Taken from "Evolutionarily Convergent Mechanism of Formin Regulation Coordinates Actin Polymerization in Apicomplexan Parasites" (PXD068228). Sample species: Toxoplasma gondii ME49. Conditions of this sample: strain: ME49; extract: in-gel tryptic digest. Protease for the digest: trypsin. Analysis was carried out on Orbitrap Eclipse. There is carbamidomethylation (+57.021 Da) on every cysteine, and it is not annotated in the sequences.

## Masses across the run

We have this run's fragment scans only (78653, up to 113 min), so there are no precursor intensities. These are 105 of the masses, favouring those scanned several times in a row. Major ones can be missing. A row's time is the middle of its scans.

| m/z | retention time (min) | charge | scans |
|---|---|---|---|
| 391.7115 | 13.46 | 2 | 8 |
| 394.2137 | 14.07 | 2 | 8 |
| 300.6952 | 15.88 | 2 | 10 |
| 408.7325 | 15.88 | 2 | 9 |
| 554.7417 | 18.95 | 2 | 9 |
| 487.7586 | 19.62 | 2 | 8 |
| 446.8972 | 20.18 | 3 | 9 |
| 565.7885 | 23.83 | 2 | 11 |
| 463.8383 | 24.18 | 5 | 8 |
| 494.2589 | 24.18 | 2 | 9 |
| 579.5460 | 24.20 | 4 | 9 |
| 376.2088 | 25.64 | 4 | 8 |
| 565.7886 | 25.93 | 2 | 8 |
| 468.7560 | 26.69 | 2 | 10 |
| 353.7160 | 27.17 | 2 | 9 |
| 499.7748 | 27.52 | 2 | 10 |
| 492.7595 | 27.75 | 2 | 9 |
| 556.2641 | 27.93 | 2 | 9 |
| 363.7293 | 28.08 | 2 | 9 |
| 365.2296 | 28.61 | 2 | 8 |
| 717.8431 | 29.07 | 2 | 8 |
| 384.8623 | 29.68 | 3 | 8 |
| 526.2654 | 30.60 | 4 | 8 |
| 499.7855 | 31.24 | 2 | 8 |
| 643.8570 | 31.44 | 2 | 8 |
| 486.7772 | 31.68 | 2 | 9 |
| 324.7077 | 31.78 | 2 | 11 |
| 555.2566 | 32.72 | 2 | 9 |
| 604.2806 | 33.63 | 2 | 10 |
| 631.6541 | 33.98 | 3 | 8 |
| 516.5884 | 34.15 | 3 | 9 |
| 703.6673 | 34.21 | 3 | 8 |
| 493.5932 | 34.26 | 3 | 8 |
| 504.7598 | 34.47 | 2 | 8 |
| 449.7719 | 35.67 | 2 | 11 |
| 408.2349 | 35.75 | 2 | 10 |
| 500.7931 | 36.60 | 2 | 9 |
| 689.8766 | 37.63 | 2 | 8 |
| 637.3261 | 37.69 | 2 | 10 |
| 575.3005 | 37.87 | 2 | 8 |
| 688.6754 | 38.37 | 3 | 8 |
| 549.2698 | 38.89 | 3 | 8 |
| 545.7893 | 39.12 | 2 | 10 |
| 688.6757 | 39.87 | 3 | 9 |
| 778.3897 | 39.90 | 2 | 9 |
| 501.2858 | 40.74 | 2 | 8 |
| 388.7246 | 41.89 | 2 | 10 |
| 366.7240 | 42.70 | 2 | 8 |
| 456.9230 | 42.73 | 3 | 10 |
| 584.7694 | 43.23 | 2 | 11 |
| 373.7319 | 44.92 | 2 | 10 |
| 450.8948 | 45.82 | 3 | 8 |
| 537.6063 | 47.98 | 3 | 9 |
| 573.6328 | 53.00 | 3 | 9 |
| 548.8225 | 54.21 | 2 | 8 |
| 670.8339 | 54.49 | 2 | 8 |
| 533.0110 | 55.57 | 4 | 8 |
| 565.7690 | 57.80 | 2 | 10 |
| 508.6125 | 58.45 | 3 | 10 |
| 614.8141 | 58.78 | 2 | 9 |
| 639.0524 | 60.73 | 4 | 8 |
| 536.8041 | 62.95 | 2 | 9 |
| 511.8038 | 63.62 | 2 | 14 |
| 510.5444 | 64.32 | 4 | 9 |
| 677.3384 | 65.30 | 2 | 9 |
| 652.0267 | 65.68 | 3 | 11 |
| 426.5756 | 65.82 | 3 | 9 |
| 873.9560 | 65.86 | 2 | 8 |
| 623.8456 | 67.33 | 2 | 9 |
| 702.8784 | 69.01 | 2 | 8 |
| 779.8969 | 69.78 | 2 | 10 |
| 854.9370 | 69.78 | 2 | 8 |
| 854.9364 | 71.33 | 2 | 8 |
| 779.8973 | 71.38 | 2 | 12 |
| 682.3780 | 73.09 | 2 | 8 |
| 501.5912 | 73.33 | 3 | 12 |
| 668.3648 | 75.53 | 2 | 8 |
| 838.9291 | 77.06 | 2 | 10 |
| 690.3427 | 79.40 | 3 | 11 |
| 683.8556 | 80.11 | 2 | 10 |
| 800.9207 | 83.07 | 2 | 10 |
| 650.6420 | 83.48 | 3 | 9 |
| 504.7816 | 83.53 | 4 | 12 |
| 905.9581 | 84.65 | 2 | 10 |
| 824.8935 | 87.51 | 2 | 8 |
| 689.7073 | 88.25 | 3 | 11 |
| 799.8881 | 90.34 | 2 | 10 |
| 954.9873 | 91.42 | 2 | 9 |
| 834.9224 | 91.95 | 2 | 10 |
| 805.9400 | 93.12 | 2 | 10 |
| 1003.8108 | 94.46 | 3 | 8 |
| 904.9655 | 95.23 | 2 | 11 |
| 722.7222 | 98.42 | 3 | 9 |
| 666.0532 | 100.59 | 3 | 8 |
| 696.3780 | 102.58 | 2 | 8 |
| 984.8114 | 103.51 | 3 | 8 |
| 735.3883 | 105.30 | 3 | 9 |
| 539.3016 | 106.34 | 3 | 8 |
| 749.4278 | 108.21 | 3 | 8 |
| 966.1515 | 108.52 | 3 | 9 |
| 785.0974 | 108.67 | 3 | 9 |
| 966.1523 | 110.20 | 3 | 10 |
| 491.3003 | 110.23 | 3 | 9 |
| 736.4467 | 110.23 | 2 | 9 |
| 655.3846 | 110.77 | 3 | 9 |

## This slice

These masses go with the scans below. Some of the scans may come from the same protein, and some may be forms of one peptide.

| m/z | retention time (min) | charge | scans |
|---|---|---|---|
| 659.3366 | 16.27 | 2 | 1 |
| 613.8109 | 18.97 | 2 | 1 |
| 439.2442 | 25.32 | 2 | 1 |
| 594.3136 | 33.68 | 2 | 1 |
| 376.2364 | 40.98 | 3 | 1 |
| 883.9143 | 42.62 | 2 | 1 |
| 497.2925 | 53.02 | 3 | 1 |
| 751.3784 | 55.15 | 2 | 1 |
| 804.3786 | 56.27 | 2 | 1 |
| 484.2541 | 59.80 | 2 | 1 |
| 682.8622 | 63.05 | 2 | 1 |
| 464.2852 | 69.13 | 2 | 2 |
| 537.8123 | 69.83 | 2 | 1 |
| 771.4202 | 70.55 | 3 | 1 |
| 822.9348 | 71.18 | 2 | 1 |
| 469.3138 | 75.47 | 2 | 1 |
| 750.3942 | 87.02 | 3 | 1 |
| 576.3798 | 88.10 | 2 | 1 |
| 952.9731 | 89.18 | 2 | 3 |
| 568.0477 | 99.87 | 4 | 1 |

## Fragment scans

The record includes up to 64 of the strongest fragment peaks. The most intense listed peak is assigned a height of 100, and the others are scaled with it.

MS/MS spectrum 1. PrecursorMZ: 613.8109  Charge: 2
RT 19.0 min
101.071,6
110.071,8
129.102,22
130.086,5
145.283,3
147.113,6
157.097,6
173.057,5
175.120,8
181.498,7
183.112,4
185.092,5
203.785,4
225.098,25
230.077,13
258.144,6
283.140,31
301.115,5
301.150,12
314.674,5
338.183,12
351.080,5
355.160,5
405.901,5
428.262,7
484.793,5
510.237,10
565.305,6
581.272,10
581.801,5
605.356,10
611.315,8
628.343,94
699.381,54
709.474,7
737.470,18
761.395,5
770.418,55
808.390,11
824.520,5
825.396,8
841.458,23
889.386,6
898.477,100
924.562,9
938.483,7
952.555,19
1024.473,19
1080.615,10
Peaks accounted for:
y1+	175.120
y6+	628.343
y7+	699.381
y8+	770.418
y9+	841.458
y10+	898.477
b2+	173.057
b3+	230.077
y6-NH3+	611.315
b7-H2O+	510.237
b8-H2O+	581.272
int. GV-CO	129.102
int. GV	157.097
Putative peptide: GDGVGAAAPPATSR
Confidence: very high, 99%
Alternatives: nothing close
Source protein: Uncharacterized protein (TGME49_226620, S8GFE6)

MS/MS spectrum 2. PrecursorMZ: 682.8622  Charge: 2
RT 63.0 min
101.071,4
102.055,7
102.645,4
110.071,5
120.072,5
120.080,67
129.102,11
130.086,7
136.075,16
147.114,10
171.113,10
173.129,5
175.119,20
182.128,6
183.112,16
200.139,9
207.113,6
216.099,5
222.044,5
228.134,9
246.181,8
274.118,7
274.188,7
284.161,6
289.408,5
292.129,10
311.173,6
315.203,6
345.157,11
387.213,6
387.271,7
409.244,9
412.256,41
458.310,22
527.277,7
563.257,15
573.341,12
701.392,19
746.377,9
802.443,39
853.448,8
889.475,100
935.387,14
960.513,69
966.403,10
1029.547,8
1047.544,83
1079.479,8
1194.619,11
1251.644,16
Peaks accounted for:
y1+	175.119
y2+	274.188
y3+	387.271
y4+	458.310
y5+	573.341
y6+	701.392
y7+	802.443
y8+	889.475
y9+	960.513
y10+	1047.544
y11+	1194.619
y12+	1251.644
b2+	171.113
y10-H2O+	1029.547
int. GFS-H2O	274.118
int. GFS	292.129
immonium Q	101.071
immonium F	120.080
Putative peptide: LGFSASTQDALVR
Confidence: very high, 99%
Alternatives: nothing close
Source protein: Uncharacterized protein (TGME49_226620, S8GFE6)

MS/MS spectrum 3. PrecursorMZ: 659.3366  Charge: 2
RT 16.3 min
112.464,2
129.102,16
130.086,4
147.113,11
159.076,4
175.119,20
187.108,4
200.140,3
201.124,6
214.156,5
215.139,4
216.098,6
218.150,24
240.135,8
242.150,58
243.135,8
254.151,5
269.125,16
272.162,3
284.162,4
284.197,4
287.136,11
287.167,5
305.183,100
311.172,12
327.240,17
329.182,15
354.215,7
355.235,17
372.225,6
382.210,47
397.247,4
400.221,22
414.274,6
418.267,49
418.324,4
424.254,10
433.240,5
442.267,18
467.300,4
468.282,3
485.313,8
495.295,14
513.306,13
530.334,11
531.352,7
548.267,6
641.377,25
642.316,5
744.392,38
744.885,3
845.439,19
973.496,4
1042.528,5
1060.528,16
Peaks accounted for:
y1+	147.113
y2+	218.150
y3+	305.183
y4+	433.240
y5+	548.267
y7+	744.392
y8+	845.439
y9+	973.496
y10+	1060.528
b2+	159.076
y1-H2O+	129.102
y1-NH3+	130.086
y2-H2O+	200.140
y2-NH3+	201.124
b3-H2O+	240.135
int. QSA-H2O	269.125
int. QSA	287.136
Putative peptide: ASVSQTPVDQSAK
Confidence: very high, 99%
Alternatives: nothing close
Source protein: Uncharacterized protein (TGME49_226620, S8GFE6)

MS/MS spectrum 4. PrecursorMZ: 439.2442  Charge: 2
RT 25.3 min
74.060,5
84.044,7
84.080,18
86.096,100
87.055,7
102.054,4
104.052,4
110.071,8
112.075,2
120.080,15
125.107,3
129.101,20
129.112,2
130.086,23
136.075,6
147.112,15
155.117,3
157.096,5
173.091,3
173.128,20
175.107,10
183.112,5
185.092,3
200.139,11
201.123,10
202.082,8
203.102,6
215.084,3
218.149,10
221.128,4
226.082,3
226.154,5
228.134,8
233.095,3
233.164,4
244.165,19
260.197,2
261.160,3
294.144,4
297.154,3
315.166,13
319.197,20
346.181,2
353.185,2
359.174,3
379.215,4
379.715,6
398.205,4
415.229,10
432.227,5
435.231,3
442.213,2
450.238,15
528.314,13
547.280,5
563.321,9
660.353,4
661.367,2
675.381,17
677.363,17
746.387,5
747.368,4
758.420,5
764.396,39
Peaks accounted for:
y1+	147.112
y2+	244.165
y4+	415.229
y5+	528.314
y6+	675.381
b2+	203.102
y1-H2O+	129.101
y1-NH3+	130.086
y2-H2O+	226.154
y4-NH3+	398.205
y7-H2O+	758.420
y7-H2O++	379.715
b2-H2O+	185.092
a1+	74.060
a2+	175.107
int. FL-CO	233.164
int. FL	261.160
immonium K-NH3	84.080
immonium L/I	86.096
immonium N	87.055
immonium F	120.080
Putative peptide: TTFLGNPK
Confidence: very high, 99%
Alternatives: nothing close
Source protein: Uncharacterized protein (TGME49_226620, S8GFE6)

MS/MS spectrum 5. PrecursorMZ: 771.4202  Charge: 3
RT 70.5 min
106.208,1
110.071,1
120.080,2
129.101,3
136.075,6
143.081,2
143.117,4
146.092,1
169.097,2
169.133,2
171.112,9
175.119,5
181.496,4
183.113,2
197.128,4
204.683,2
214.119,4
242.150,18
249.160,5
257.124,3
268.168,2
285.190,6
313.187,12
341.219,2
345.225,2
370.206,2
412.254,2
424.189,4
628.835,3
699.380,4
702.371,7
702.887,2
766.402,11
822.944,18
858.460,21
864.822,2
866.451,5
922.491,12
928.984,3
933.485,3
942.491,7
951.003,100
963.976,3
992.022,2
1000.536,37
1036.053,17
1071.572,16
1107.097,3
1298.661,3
Peaks accounted for:
y1+	175.119
y3+	345.225
y7+	699.380
y12++	628.835
y13++	702.371
y14++	766.402
y15++	822.944
y16++	858.460
y17++	922.491
y18++	951.003
y19++	1000.536
y20++	1036.053
y21++	1071.572
y22++	1107.097
b2+	171.112
b3+	242.150
b4+	313.187
b5+	412.254
y18-NH3++	942.491
y19-NH3++	992.022
a2+	143.117
a4+	285.190
int. AA	143.081
int. PA	169.097
int. AAA	214.119
int. GQA	257.124
int. GQAL	370.206
immonium F	120.080
Putative peptide: VAAAVGQALQFTATQRPAGEIGR
Confidence: very high, 99%
Alternatives: nothing close
Source protein: Uncharacterized protein (TGME49_226620, S8GFE6)

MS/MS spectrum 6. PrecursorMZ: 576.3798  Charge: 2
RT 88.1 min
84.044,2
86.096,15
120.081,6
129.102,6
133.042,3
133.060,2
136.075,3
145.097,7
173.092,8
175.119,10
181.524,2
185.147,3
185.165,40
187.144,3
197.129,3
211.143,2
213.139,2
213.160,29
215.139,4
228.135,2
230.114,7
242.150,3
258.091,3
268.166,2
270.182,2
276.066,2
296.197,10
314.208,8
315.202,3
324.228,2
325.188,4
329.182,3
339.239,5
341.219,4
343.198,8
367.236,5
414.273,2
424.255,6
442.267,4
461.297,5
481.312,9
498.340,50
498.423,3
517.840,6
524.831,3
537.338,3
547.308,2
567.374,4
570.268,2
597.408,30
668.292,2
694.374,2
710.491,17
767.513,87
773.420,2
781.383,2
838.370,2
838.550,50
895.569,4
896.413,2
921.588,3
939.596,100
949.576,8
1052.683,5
Peaks accounted for:
y1+	175.119
y4+	498.340
y5+	597.408
y6+	710.491
y7+	767.513
y8+	838.550
y9+	939.596
y10+	1052.683
b2+	213.160
b3+	314.208
b5+	442.267
y4-NH3+	481.312
y9-H2O+	921.588
y9-H2O++	461.297
y10-H2O++	517.840
b3-H2O+	296.197
b4-H2O+	367.236
b5-H2O+	424.255
b6-H2O+	537.338
a2+	185.165
a5+	414.273
p-H2O++	567.374
int. TA-CO	145.097
int. TA	173.092
int. LT-CO	187.144
int. VP	197.129
int. PL	211.143
int. LT	215.139
int. TAG	230.114
int. AGL	242.150
int. GLV	270.182
int. PLL	324.228
int. AGLV	341.219
int. LTAG	343.198
immonium L/I	86.096
Putative peptide: VLTAGLVPLLR
Confidence: very high, 99%
Alternatives: nothing close
Source protein: Uncharacterized protein (TGME49_226620, S8GFE6)

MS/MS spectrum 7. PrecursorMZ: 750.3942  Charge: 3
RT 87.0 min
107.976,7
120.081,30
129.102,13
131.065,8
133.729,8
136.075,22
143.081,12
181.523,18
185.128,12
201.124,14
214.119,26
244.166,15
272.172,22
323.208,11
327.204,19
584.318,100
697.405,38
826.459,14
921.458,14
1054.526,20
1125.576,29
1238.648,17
Peaks accounted for:
y2+	272.172
y5+	584.318
y6+	697.405
y9+	1054.526
y10+	1125.576
y11+	1238.648
b2+	143.081
b3+	214.119
b4+	327.204
int. AL	185.128
int. LS	201.124
Putative peptide: AAALLSPNCLLANNELPSQPR
Confidence: high, 90%
Alternatives: nothing close
Source protein: Uncharacterized protein (TGME49_226620, S8GFE6)

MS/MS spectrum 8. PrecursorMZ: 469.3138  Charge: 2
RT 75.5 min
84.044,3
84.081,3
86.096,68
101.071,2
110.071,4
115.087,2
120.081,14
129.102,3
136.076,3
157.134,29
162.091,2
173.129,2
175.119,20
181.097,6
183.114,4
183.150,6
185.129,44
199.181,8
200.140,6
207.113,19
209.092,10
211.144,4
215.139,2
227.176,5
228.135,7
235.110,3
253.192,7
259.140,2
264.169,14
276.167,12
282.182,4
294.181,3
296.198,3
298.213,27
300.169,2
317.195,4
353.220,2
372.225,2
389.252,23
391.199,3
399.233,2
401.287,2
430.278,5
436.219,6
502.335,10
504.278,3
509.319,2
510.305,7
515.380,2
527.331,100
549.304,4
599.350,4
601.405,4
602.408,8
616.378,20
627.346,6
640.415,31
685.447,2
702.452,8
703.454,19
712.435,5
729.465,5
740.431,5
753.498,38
Peaks accounted for:
y1+	175.119
y3+	317.195
y4+	430.278
y5+	527.331
y5++	264.169
y6+	640.415
y7+	753.498
b2+	185.129
b3+	298.213
y3-NH3+	300.169
y5-NH3+	510.305
a2+	157.134
int. LP-CO	183.150
int. LL-CO	199.181
int. LP	211.144
int. LL	227.176
int. PLA	282.182
int. PLAA	353.220
immonium L/I	86.096
Putative peptide: ALLLPLAAR
Confidence: very high, 99%
Alternatives: nothing close
Source protein: Uncharacterized protein (TGME49_226620, S8GFE6)

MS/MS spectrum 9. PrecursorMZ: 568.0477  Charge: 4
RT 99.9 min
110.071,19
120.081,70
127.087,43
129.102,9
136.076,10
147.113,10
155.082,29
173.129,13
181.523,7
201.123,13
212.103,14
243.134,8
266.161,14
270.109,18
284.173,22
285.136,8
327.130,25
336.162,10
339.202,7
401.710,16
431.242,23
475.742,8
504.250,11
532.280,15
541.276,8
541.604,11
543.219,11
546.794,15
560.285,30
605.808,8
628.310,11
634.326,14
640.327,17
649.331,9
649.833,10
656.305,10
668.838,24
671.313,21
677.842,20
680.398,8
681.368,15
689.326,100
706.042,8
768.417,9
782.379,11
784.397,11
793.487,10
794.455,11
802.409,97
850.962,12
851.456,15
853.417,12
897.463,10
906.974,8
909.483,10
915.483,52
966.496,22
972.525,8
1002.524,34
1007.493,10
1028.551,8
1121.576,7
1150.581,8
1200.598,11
Peaks accounted for:
y1+	147.113
y2+	284.173
y3+	431.242
y4+	560.285
y5+	689.326
y6+	802.409
y6++	401.710
y8+	1002.524
y15++	850.962
b2+	155.082
b3+	212.103
b4+	327.130
b8+	782.379
b11+	1007.493
b11++	504.250
b13++	634.326
b14++	677.842
y1-H2O+	129.102
y2-H2O+	266.161
y5-H2O+	671.313
y5-H2O++	336.162
y6-H2O+	784.397
y16-NH3++	906.974
b14-H2O++	668.838
a2+	127.087
int. SL-CO	173.129
int. SL	201.123
int. LE	243.134
int. PGD	270.109
int. FH	285.136
int. PGAL	339.202
int. EEFH	543.219
immonium H	110.071
immonium F	120.081
y15++ iso1	851.456
Putative peptide: GPGDLEGRPGALFSLLEEFHK
Confidence: very high, 99%
Alternatives: nothing close
Source protein: Uncharacterized protein (TGME49_226620, S8GFE6)

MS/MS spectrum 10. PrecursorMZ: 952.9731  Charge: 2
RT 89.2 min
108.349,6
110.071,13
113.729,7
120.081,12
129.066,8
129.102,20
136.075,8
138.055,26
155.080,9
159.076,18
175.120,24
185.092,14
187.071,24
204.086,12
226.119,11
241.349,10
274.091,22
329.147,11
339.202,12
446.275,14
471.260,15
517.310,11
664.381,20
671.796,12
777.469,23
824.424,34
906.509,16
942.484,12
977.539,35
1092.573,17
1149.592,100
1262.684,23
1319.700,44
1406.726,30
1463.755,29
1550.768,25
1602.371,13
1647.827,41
Peaks accounted for:
y1+	175.120
y4+	446.275
y5+	517.310
y6+	664.381
y7+	777.469
y8+	906.509
y9+	977.539
y10+	1092.573
y11+	1149.592
y12+	1262.684
y13+	1319.700
y14+	1406.726
y15+	1463.755
y16+	1550.768
y17+	1647.827
y17++	824.424
b2+	187.071
a2+	159.076
int. PS	185.092
int. PSGS	329.147
immonium F	120.081
Putative peptide: DAAPSGSGLGDAEIFALSAR
Confidence: very high, 99%
Alternatives: nothing close
Source protein: Uncharacterized protein (TGME49_226620, S8GFE6)

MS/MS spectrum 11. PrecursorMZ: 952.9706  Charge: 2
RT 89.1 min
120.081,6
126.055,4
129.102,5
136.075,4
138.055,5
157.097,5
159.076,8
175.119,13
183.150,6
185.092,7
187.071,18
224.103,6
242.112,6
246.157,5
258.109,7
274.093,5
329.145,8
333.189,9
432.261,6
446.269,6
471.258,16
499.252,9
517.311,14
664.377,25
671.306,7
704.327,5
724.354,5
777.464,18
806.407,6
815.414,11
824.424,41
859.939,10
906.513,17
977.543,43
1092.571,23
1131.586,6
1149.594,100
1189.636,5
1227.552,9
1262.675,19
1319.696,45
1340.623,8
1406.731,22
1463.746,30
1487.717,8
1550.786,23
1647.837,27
The same precursor as scan 10 and at about the same time. Recurring here: that scan's y11+, y12+, y13+, y14+, y15+, y16+, y17+ and y17++.
Peaks accounted for:
y1+	175.119
y2+	246.157
y3+	333.189
y4+	446.269
y5+	517.311
y6+	664.377
y7+	777.464
y8+	906.513
y9+	977.543
y10+	1092.571
y11+	1149.594
y12+	1262.675
y13+	1319.696
y14+	1406.731
y15+	1463.746
y16+	1550.786
y17+	1647.837
y17++	824.424
y18++	859.939
b2+	187.071
b3+	258.109
y11-H2O+	1131.586
y17-H2O++	815.414
a2+	159.076
int. PS-CO	157.097
int. PS	185.092
int. PSG-H2O	224.103
int. PSG	242.112
int. PSGS	329.145
int. PSGSGL	499.252
immonium F	120.081
Putative peptide: DAAPSGSGLGDAEIFALSAR
Confidence: very high, 99%
Alternatives: nothing close
Source protein: Uncharacterized protein (TGME49_226620, S8GFE6)

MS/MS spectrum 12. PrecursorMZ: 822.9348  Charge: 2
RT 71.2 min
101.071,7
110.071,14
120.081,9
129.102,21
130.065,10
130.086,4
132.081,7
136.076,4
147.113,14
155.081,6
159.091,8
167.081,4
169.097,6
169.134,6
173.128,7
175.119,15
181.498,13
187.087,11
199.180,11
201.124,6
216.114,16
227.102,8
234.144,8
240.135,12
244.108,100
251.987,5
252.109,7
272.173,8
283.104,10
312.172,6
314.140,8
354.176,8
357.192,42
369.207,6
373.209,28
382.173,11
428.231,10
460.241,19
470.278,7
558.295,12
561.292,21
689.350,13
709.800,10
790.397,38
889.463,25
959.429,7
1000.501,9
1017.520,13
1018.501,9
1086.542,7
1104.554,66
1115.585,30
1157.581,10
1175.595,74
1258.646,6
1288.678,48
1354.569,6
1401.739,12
Peaks accounted for:
y1+	147.113
y3+	373.209
y4+	460.241
y5+	561.292
y6+	689.350
y7+	790.397
y8+	889.463
y9+	1017.520
y10+	1104.554
y11+	1175.595
y12+	1288.678
b2+	244.108
b3+	357.192
b4+	470.278
y1-H2O+	129.102
y1-NH3+	130.086
y9-NH3+	1000.501
y10-H2O+	1086.542
y11-H2O+	1157.581
a2+	216.114
int. VT-CO	173.128
int. VT	201.124
int. PE	227.102
immonium Q	101.071
immonium W	159.091
Putative peptide: GWLLASQVTQTSPEK
Confidence: very high, 99%
Alternatives: nothing close
Source protein: Uncharacterized protein (TGME49_226620, S8GFE6)

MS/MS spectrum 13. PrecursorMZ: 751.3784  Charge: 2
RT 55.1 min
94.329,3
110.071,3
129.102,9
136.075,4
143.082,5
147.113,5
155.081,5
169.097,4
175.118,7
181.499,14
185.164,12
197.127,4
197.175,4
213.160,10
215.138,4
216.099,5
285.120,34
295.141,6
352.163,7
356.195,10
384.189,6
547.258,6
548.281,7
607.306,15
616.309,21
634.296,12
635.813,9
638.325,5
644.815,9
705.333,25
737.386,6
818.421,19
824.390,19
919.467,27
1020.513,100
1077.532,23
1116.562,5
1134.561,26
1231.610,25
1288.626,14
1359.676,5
Peaks accounted for:
y1+	175.118
y4+	547.258
y5+	634.296
y6+	705.333
y7+	818.421
y8+	919.467
y9+	1020.513
y10+	1077.532
y11+	1134.561
y12+	1231.610
y12++	616.309
y13+	1288.626
y13++	644.815
y14+	1359.676
b2+	143.082
y12-H2O++	607.306
y13-H2O++	635.813
int. GP	155.081
int. TL-H2O	197.127
int. TL	215.138
int. GGT	216.099
Putative peptide: AAAGPGGTTLASWGER
Confidence: high, 90%
Alternatives: nothing close
Source protein: Uncharacterized protein (TGME49_226620, S8GFE6)

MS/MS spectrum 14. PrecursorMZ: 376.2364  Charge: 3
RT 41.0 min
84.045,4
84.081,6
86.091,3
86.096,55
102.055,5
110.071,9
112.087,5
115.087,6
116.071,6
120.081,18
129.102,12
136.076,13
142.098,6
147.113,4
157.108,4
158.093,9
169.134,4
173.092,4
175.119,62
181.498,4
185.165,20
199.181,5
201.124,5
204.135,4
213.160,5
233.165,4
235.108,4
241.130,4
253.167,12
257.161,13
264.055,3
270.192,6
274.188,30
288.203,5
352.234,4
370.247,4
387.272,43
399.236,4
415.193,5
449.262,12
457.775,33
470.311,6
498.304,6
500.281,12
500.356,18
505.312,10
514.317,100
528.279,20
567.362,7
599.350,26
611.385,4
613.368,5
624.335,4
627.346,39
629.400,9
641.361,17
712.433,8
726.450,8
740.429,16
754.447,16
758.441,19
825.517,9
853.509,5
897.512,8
Peaks accounted for:
y1+	175.119
y2+	274.188
y3+	387.272
y4+	500.356
y5+	629.400
y6+	758.441
y7++	457.775
y8++	514.317
b2+	213.160
b4+	498.304
b5+	627.346
b6+	740.429
b7+	853.509
y1-H2O+	157.108
y1-NH3+	158.093
y2-NH3+	257.161
y3-NH3+	370.247
y5-H2O+	611.385
y7-NH3+	897.512
y7-NH3++	449.262
y8-H2O++	505.312
b3-NH3+	352.234
a2+	185.165
a4+	470.311
a5+	599.350
a6+	712.433
a7+	825.517
int. LR	270.192
int. LRE	399.236
int. REE	415.193
int. LREE	528.279
immonium E-H2O	84.045
immonium L/I	86.096
immonium E	102.055
immonium R-NH3	112.087
Putative peptide: VLREELLVR
Confidence: very high, 99%
Alternatives: nothing close
Source protein: Uncharacterized protein (TGME49_226620, S8GFE6)

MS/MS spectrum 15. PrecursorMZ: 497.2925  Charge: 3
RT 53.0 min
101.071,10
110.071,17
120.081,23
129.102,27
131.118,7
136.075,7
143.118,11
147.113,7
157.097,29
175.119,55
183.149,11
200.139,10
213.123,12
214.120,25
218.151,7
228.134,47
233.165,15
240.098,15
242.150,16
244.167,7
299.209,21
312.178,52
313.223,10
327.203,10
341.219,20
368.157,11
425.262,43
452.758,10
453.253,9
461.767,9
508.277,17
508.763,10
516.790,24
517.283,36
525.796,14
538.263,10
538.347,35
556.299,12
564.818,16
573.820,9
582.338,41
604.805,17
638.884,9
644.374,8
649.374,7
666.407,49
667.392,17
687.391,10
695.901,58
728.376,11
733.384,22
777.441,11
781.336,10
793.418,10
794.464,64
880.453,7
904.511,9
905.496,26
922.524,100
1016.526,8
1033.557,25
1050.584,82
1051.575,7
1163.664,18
Peaks accounted for:
y1+	175.119
y2+	312.178
y3+	425.262
y4+	538.347
y5+	666.407
y6+	794.464
y7+	922.524
y7++	461.767
y8+	1050.584
y8++	525.796
y9+	1163.664
y9++	582.338
y10++	638.884
y11++	667.392
y12++	695.901
b2+	157.097
b3+	214.120
b4+	327.203
y5-NH3+	649.374
y6-NH3+	777.441
y7-NH3+	905.496
y7-NH3++	453.253
y8-NH3+	1033.557
y8-NH3++	517.283
y9-NH3++	573.820
y12-NH3++	687.391
a2+	129.102
a4+	299.209
int. GGL	228.134
int. LQ	242.150
int. GGLL	341.219
immonium Q	101.071
immonium H	110.071
Putative peptide: VGGLLQQQQLLHR
Confidence: very high, 99%
Alternatives: nothing close
Source protein: Uncharacterized protein (TGME49_226620, S8GFE6)

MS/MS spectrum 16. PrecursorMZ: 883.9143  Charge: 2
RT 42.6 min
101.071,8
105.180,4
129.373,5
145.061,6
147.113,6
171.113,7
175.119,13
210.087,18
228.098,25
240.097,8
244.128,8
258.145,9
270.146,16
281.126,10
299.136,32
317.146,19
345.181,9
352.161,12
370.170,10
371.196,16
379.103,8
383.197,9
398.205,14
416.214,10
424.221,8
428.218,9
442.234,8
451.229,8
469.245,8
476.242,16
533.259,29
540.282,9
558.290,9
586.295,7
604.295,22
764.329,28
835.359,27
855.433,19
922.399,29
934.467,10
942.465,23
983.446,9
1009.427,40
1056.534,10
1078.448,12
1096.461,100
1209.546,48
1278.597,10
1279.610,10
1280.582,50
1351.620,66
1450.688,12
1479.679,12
Peaks accounted for:
y1+	147.113
y5+	533.259
y6+	604.295
y7+	764.329
y8+	835.359
y9+	922.399
y10+	1009.427
y11+	1096.461
y12+	1209.546
y13+	1280.582
y14+	1351.620
y15+	1450.688
b2+	145.061
b4+	317.146
b5+	416.214
b7+	558.290
y2-H2O+	258.145
y11-H2O+	1078.448
b3-H2O+	228.098
b4-H2O+	299.136
b5-H2O+	398.205
b6-H2O+	469.245
b7-H2O+	540.282
int. AV	171.113
Putative peptide: GSTAVAALSSSACAGAEEK
Confidence: very high, 99%
Alternatives: nothing close
Source protein: Uncharacterized protein (TGME49_226620, S8GFE6)

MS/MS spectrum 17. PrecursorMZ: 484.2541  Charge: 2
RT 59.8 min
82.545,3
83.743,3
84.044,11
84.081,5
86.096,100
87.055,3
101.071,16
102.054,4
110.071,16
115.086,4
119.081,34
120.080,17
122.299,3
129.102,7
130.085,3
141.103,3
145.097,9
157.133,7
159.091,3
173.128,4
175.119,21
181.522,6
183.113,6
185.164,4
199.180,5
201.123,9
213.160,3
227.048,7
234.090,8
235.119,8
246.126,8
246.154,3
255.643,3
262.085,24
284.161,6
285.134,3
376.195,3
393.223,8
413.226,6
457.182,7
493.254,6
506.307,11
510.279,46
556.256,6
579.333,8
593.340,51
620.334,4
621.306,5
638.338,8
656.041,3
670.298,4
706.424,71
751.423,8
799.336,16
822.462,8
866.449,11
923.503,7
Peaks accounted for:
y1+	175.119
y2+	246.154
y3+	393.223
y4+	506.307
y5+	593.340
y6+	706.424
y7+	866.449
b2+	262.085
y3-NH3+	376.195
a2+	234.090
int. LS-CO	173.128
int. LS-H2O	183.113
int. LS	201.123
immonium L/I	86.096
immonium F	120.080
Putative peptide: TCLSLFAR
Confidence: very high, 99%
Alternatives: nothing close
Source protein: Uncharacterized protein (TGME49_226620, S8GFE6)

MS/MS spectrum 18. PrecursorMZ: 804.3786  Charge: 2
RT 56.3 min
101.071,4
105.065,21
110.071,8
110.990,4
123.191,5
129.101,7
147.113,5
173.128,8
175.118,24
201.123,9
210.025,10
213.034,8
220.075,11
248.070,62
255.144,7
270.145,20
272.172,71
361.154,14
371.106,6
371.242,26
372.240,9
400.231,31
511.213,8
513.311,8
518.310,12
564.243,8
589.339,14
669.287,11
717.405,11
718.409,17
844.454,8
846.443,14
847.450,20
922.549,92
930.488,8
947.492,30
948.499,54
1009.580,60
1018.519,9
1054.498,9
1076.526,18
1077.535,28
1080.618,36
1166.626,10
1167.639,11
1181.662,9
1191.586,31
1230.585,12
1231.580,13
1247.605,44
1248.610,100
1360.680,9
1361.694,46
Peaks accounted for:
y1+	175.118
y2+	272.172
y3+	371.242
y4+	518.310
y5+	589.339
y6+	717.405
y7+	846.443
y8+	947.492
y9+	1076.526
y11+	1247.605
y12+	1360.680
b2+	248.070
b3+	361.154
y2-NH3+	255.144
y11-NH3+	1230.585
a2+	220.075
immonium Q	101.071
y11-NH3+ iso1	1231.580
Putative peptide: SCLGNETEQAFVPR
Confidence: very high, 99%
Alternatives: nothing close
Source protein: Uncharacterized protein (TGME49_226620, S8GFE6)

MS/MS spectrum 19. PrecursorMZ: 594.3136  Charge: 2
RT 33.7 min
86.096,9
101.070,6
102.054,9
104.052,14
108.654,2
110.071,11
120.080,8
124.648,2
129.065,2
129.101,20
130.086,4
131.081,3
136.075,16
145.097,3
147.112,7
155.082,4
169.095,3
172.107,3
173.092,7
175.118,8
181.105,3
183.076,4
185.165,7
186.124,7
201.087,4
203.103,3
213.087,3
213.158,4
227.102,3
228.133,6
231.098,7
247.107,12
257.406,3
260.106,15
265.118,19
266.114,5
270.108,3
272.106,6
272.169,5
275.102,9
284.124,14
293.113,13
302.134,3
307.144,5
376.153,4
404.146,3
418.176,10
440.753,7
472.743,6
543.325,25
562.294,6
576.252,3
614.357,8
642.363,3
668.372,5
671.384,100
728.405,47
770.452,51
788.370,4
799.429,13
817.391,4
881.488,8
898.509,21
Peaks accounted for:
y1+	175.118
y5+	543.325
y6+	614.357
y7+	671.384
y8+	770.452
y9+	898.509
b4+	418.176
y9-NH3+	881.488
y9-H2O++	440.753
b3-H2O+	272.106
a2+	131.081
int. GA	129.065
int. TA-CO	145.097
int. TA-H2O	155.082
int. AP	169.095
int. TA	173.092
int. QV	228.133
int. MQ	260.106
immonium Q	101.070
immonium M	104.052
Putative peptide: ASMQVGAPVTAR
Confidence: very high, 99%
Alternatives: nothing close
Source protein: Uncharacterized protein (TGME49_226620, S8GFE6)

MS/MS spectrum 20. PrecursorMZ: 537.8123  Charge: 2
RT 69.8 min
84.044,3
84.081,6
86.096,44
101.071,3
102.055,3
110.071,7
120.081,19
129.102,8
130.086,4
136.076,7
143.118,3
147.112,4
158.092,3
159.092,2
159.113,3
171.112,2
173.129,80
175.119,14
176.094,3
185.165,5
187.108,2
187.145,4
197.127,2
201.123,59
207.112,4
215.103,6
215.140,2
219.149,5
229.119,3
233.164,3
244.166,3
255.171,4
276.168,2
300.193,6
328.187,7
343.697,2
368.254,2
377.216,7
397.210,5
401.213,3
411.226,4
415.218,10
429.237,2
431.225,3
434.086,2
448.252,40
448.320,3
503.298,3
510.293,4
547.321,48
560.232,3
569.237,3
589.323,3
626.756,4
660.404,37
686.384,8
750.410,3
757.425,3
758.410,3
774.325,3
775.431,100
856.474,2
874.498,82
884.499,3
Peaks accounted for:
y1+	175.119
y2+	276.168
y3+	377.216
y4+	448.252
y5+	547.321
y6+	660.404
y7+	775.431
y8+	874.498
b2+	201.123
b3+	300.193
b4+	415.218
y1-NH3+	158.092
y4-NH3+	431.225
y7-H2O+	757.425
y7-NH3+	758.410
y8-NH3++	429.237
b4-H2O+	397.210
b5-H2O+	510.293
a2+	173.129
int. VA-CO	143.118
int. VA	171.112
int. VD-CO	187.108
int. VD	215.103
int. DL	229.119
int. LVD	328.187
immonium L/I	86.096
Putative peptide: SLVDLVATTR
Confidence: very high, 99%
Alternatives: nothing close
Source protein: Uncharacterized protein (TGME49_226620, S8GFE6)

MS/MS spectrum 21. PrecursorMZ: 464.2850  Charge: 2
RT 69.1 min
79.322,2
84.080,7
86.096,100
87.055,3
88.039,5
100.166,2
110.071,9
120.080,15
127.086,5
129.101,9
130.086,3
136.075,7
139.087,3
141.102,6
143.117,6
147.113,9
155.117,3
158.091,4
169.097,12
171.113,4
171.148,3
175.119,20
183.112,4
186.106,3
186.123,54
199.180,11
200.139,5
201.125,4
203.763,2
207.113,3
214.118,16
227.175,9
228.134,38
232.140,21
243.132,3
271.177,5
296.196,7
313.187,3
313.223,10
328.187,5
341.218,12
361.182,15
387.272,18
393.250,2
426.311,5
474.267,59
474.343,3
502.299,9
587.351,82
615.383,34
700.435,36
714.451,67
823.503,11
Peaks accounted for:
y1+	175.119
y2+	232.140
y3+	361.182
y4+	474.267
y5+	587.351
y6+	700.435
b3+	228.134
b4+	341.218
y1-NH3+	158.091
a2+	87.055
a3+	200.139
a4+	313.223
int. GL-CO	143.117
int. GL	171.113
int. LL-CO	199.180
int. LL	227.175
int. LE	243.132
immonium L/I	86.096
Putative peptide: GGLLLLEGR
Confidence: very high, 99%
Alternatives: nothing close
Source protein: Uncharacterized protein (TGME49_226620, S8GFE6)
Another precursor seems to contribute: NVVLDVLR, charge 2, m/z 464.29; its peaks: b2+ 214.118, b3+ 313.187, y3+ 387.272, y4+ 502.299, y5+ 615.383, y6+ 714.451

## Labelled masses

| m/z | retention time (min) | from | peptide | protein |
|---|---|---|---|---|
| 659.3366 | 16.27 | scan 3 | ASVSQTPVDQSAK | Uncharacterized protein (S8GFE6) |
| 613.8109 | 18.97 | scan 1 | GDGVGAAAPPATSR | Uncharacterized protein (S8GFE6) |
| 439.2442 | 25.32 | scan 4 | TTFLGNPK | Uncharacterized protein (S8GFE6) |
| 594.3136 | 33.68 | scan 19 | ASMQVGAPVTAR | Uncharacterized protein (S8GFE6) |
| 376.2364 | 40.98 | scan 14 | VLREELLVR | Uncharacterized protein (S8GFE6) |
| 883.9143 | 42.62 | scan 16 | GSTAVAALSSSACAGAEEK | Uncharacterized protein (S8GFE6) |
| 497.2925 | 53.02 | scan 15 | VGGLLQQQQLLHR | Uncharacterized protein (S8GFE6) |
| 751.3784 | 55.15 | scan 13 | AAAGPGGTTLASWGER | Uncharacterized protein (S8GFE6) |
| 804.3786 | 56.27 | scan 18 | SCLGNETEQAFVPR | Uncharacterized protein (S8GFE6) |
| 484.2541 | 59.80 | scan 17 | TCLSLFAR | Uncharacterized protein (S8GFE6) |
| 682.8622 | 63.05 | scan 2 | LGFSASTQDALVR | Uncharacterized protein (S8GFE6) |
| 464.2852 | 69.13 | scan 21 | GGLLLLEGR | Uncharacterized protein (S8GFE6) |
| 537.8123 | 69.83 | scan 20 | SLVDLVATTR | Uncharacterized protein (S8GFE6) |
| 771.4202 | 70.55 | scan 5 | VAAAVGQALQFTATQRPAGEIGR | Uncharacterized protein (S8GFE6) |
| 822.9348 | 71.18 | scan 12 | GWLLASQVTQTSPEK | Uncharacterized protein (S8GFE6) |
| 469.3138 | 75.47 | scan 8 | ALLLPLAAR | Uncharacterized protein (S8GFE6) |
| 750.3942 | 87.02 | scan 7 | AAALLSPNCLLANNELPSQPR | Uncharacterized protein (S8GFE6) |
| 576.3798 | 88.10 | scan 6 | VLTAGLVPLLR | Uncharacterized protein (S8GFE6) |
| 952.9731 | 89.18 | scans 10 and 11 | DAAPSGSGLGDAEIFALSAR | Uncharacterized protein (S8GFE6) |
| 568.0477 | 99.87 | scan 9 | GPGDLEGRPGALFSLLEEFHK | Uncharacterized protein (S8GFE6) |

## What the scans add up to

- Scans 1, 2, 3, 4, 5, 6, 7, 8, 9, 10, 11, 12, 13, 14, 15, 16, 17, 18, 19, 20 and 21: 20 peptides of Uncharacterized protein (TGME49_226620, S8GFE6). These scans cover residues 7-22, 212-219, 234-254, 794-807, 1196-1215, 1666-1678, 1802-1820, 1918-1926, 2113-2127, 2232-2239, 2398-2408, 2437-2446, 2482-2493, 2895-2916, 3124-3132, 3466-3479, 3550-3572, 3576-3596 and 3606-3618 of its 3744 residues.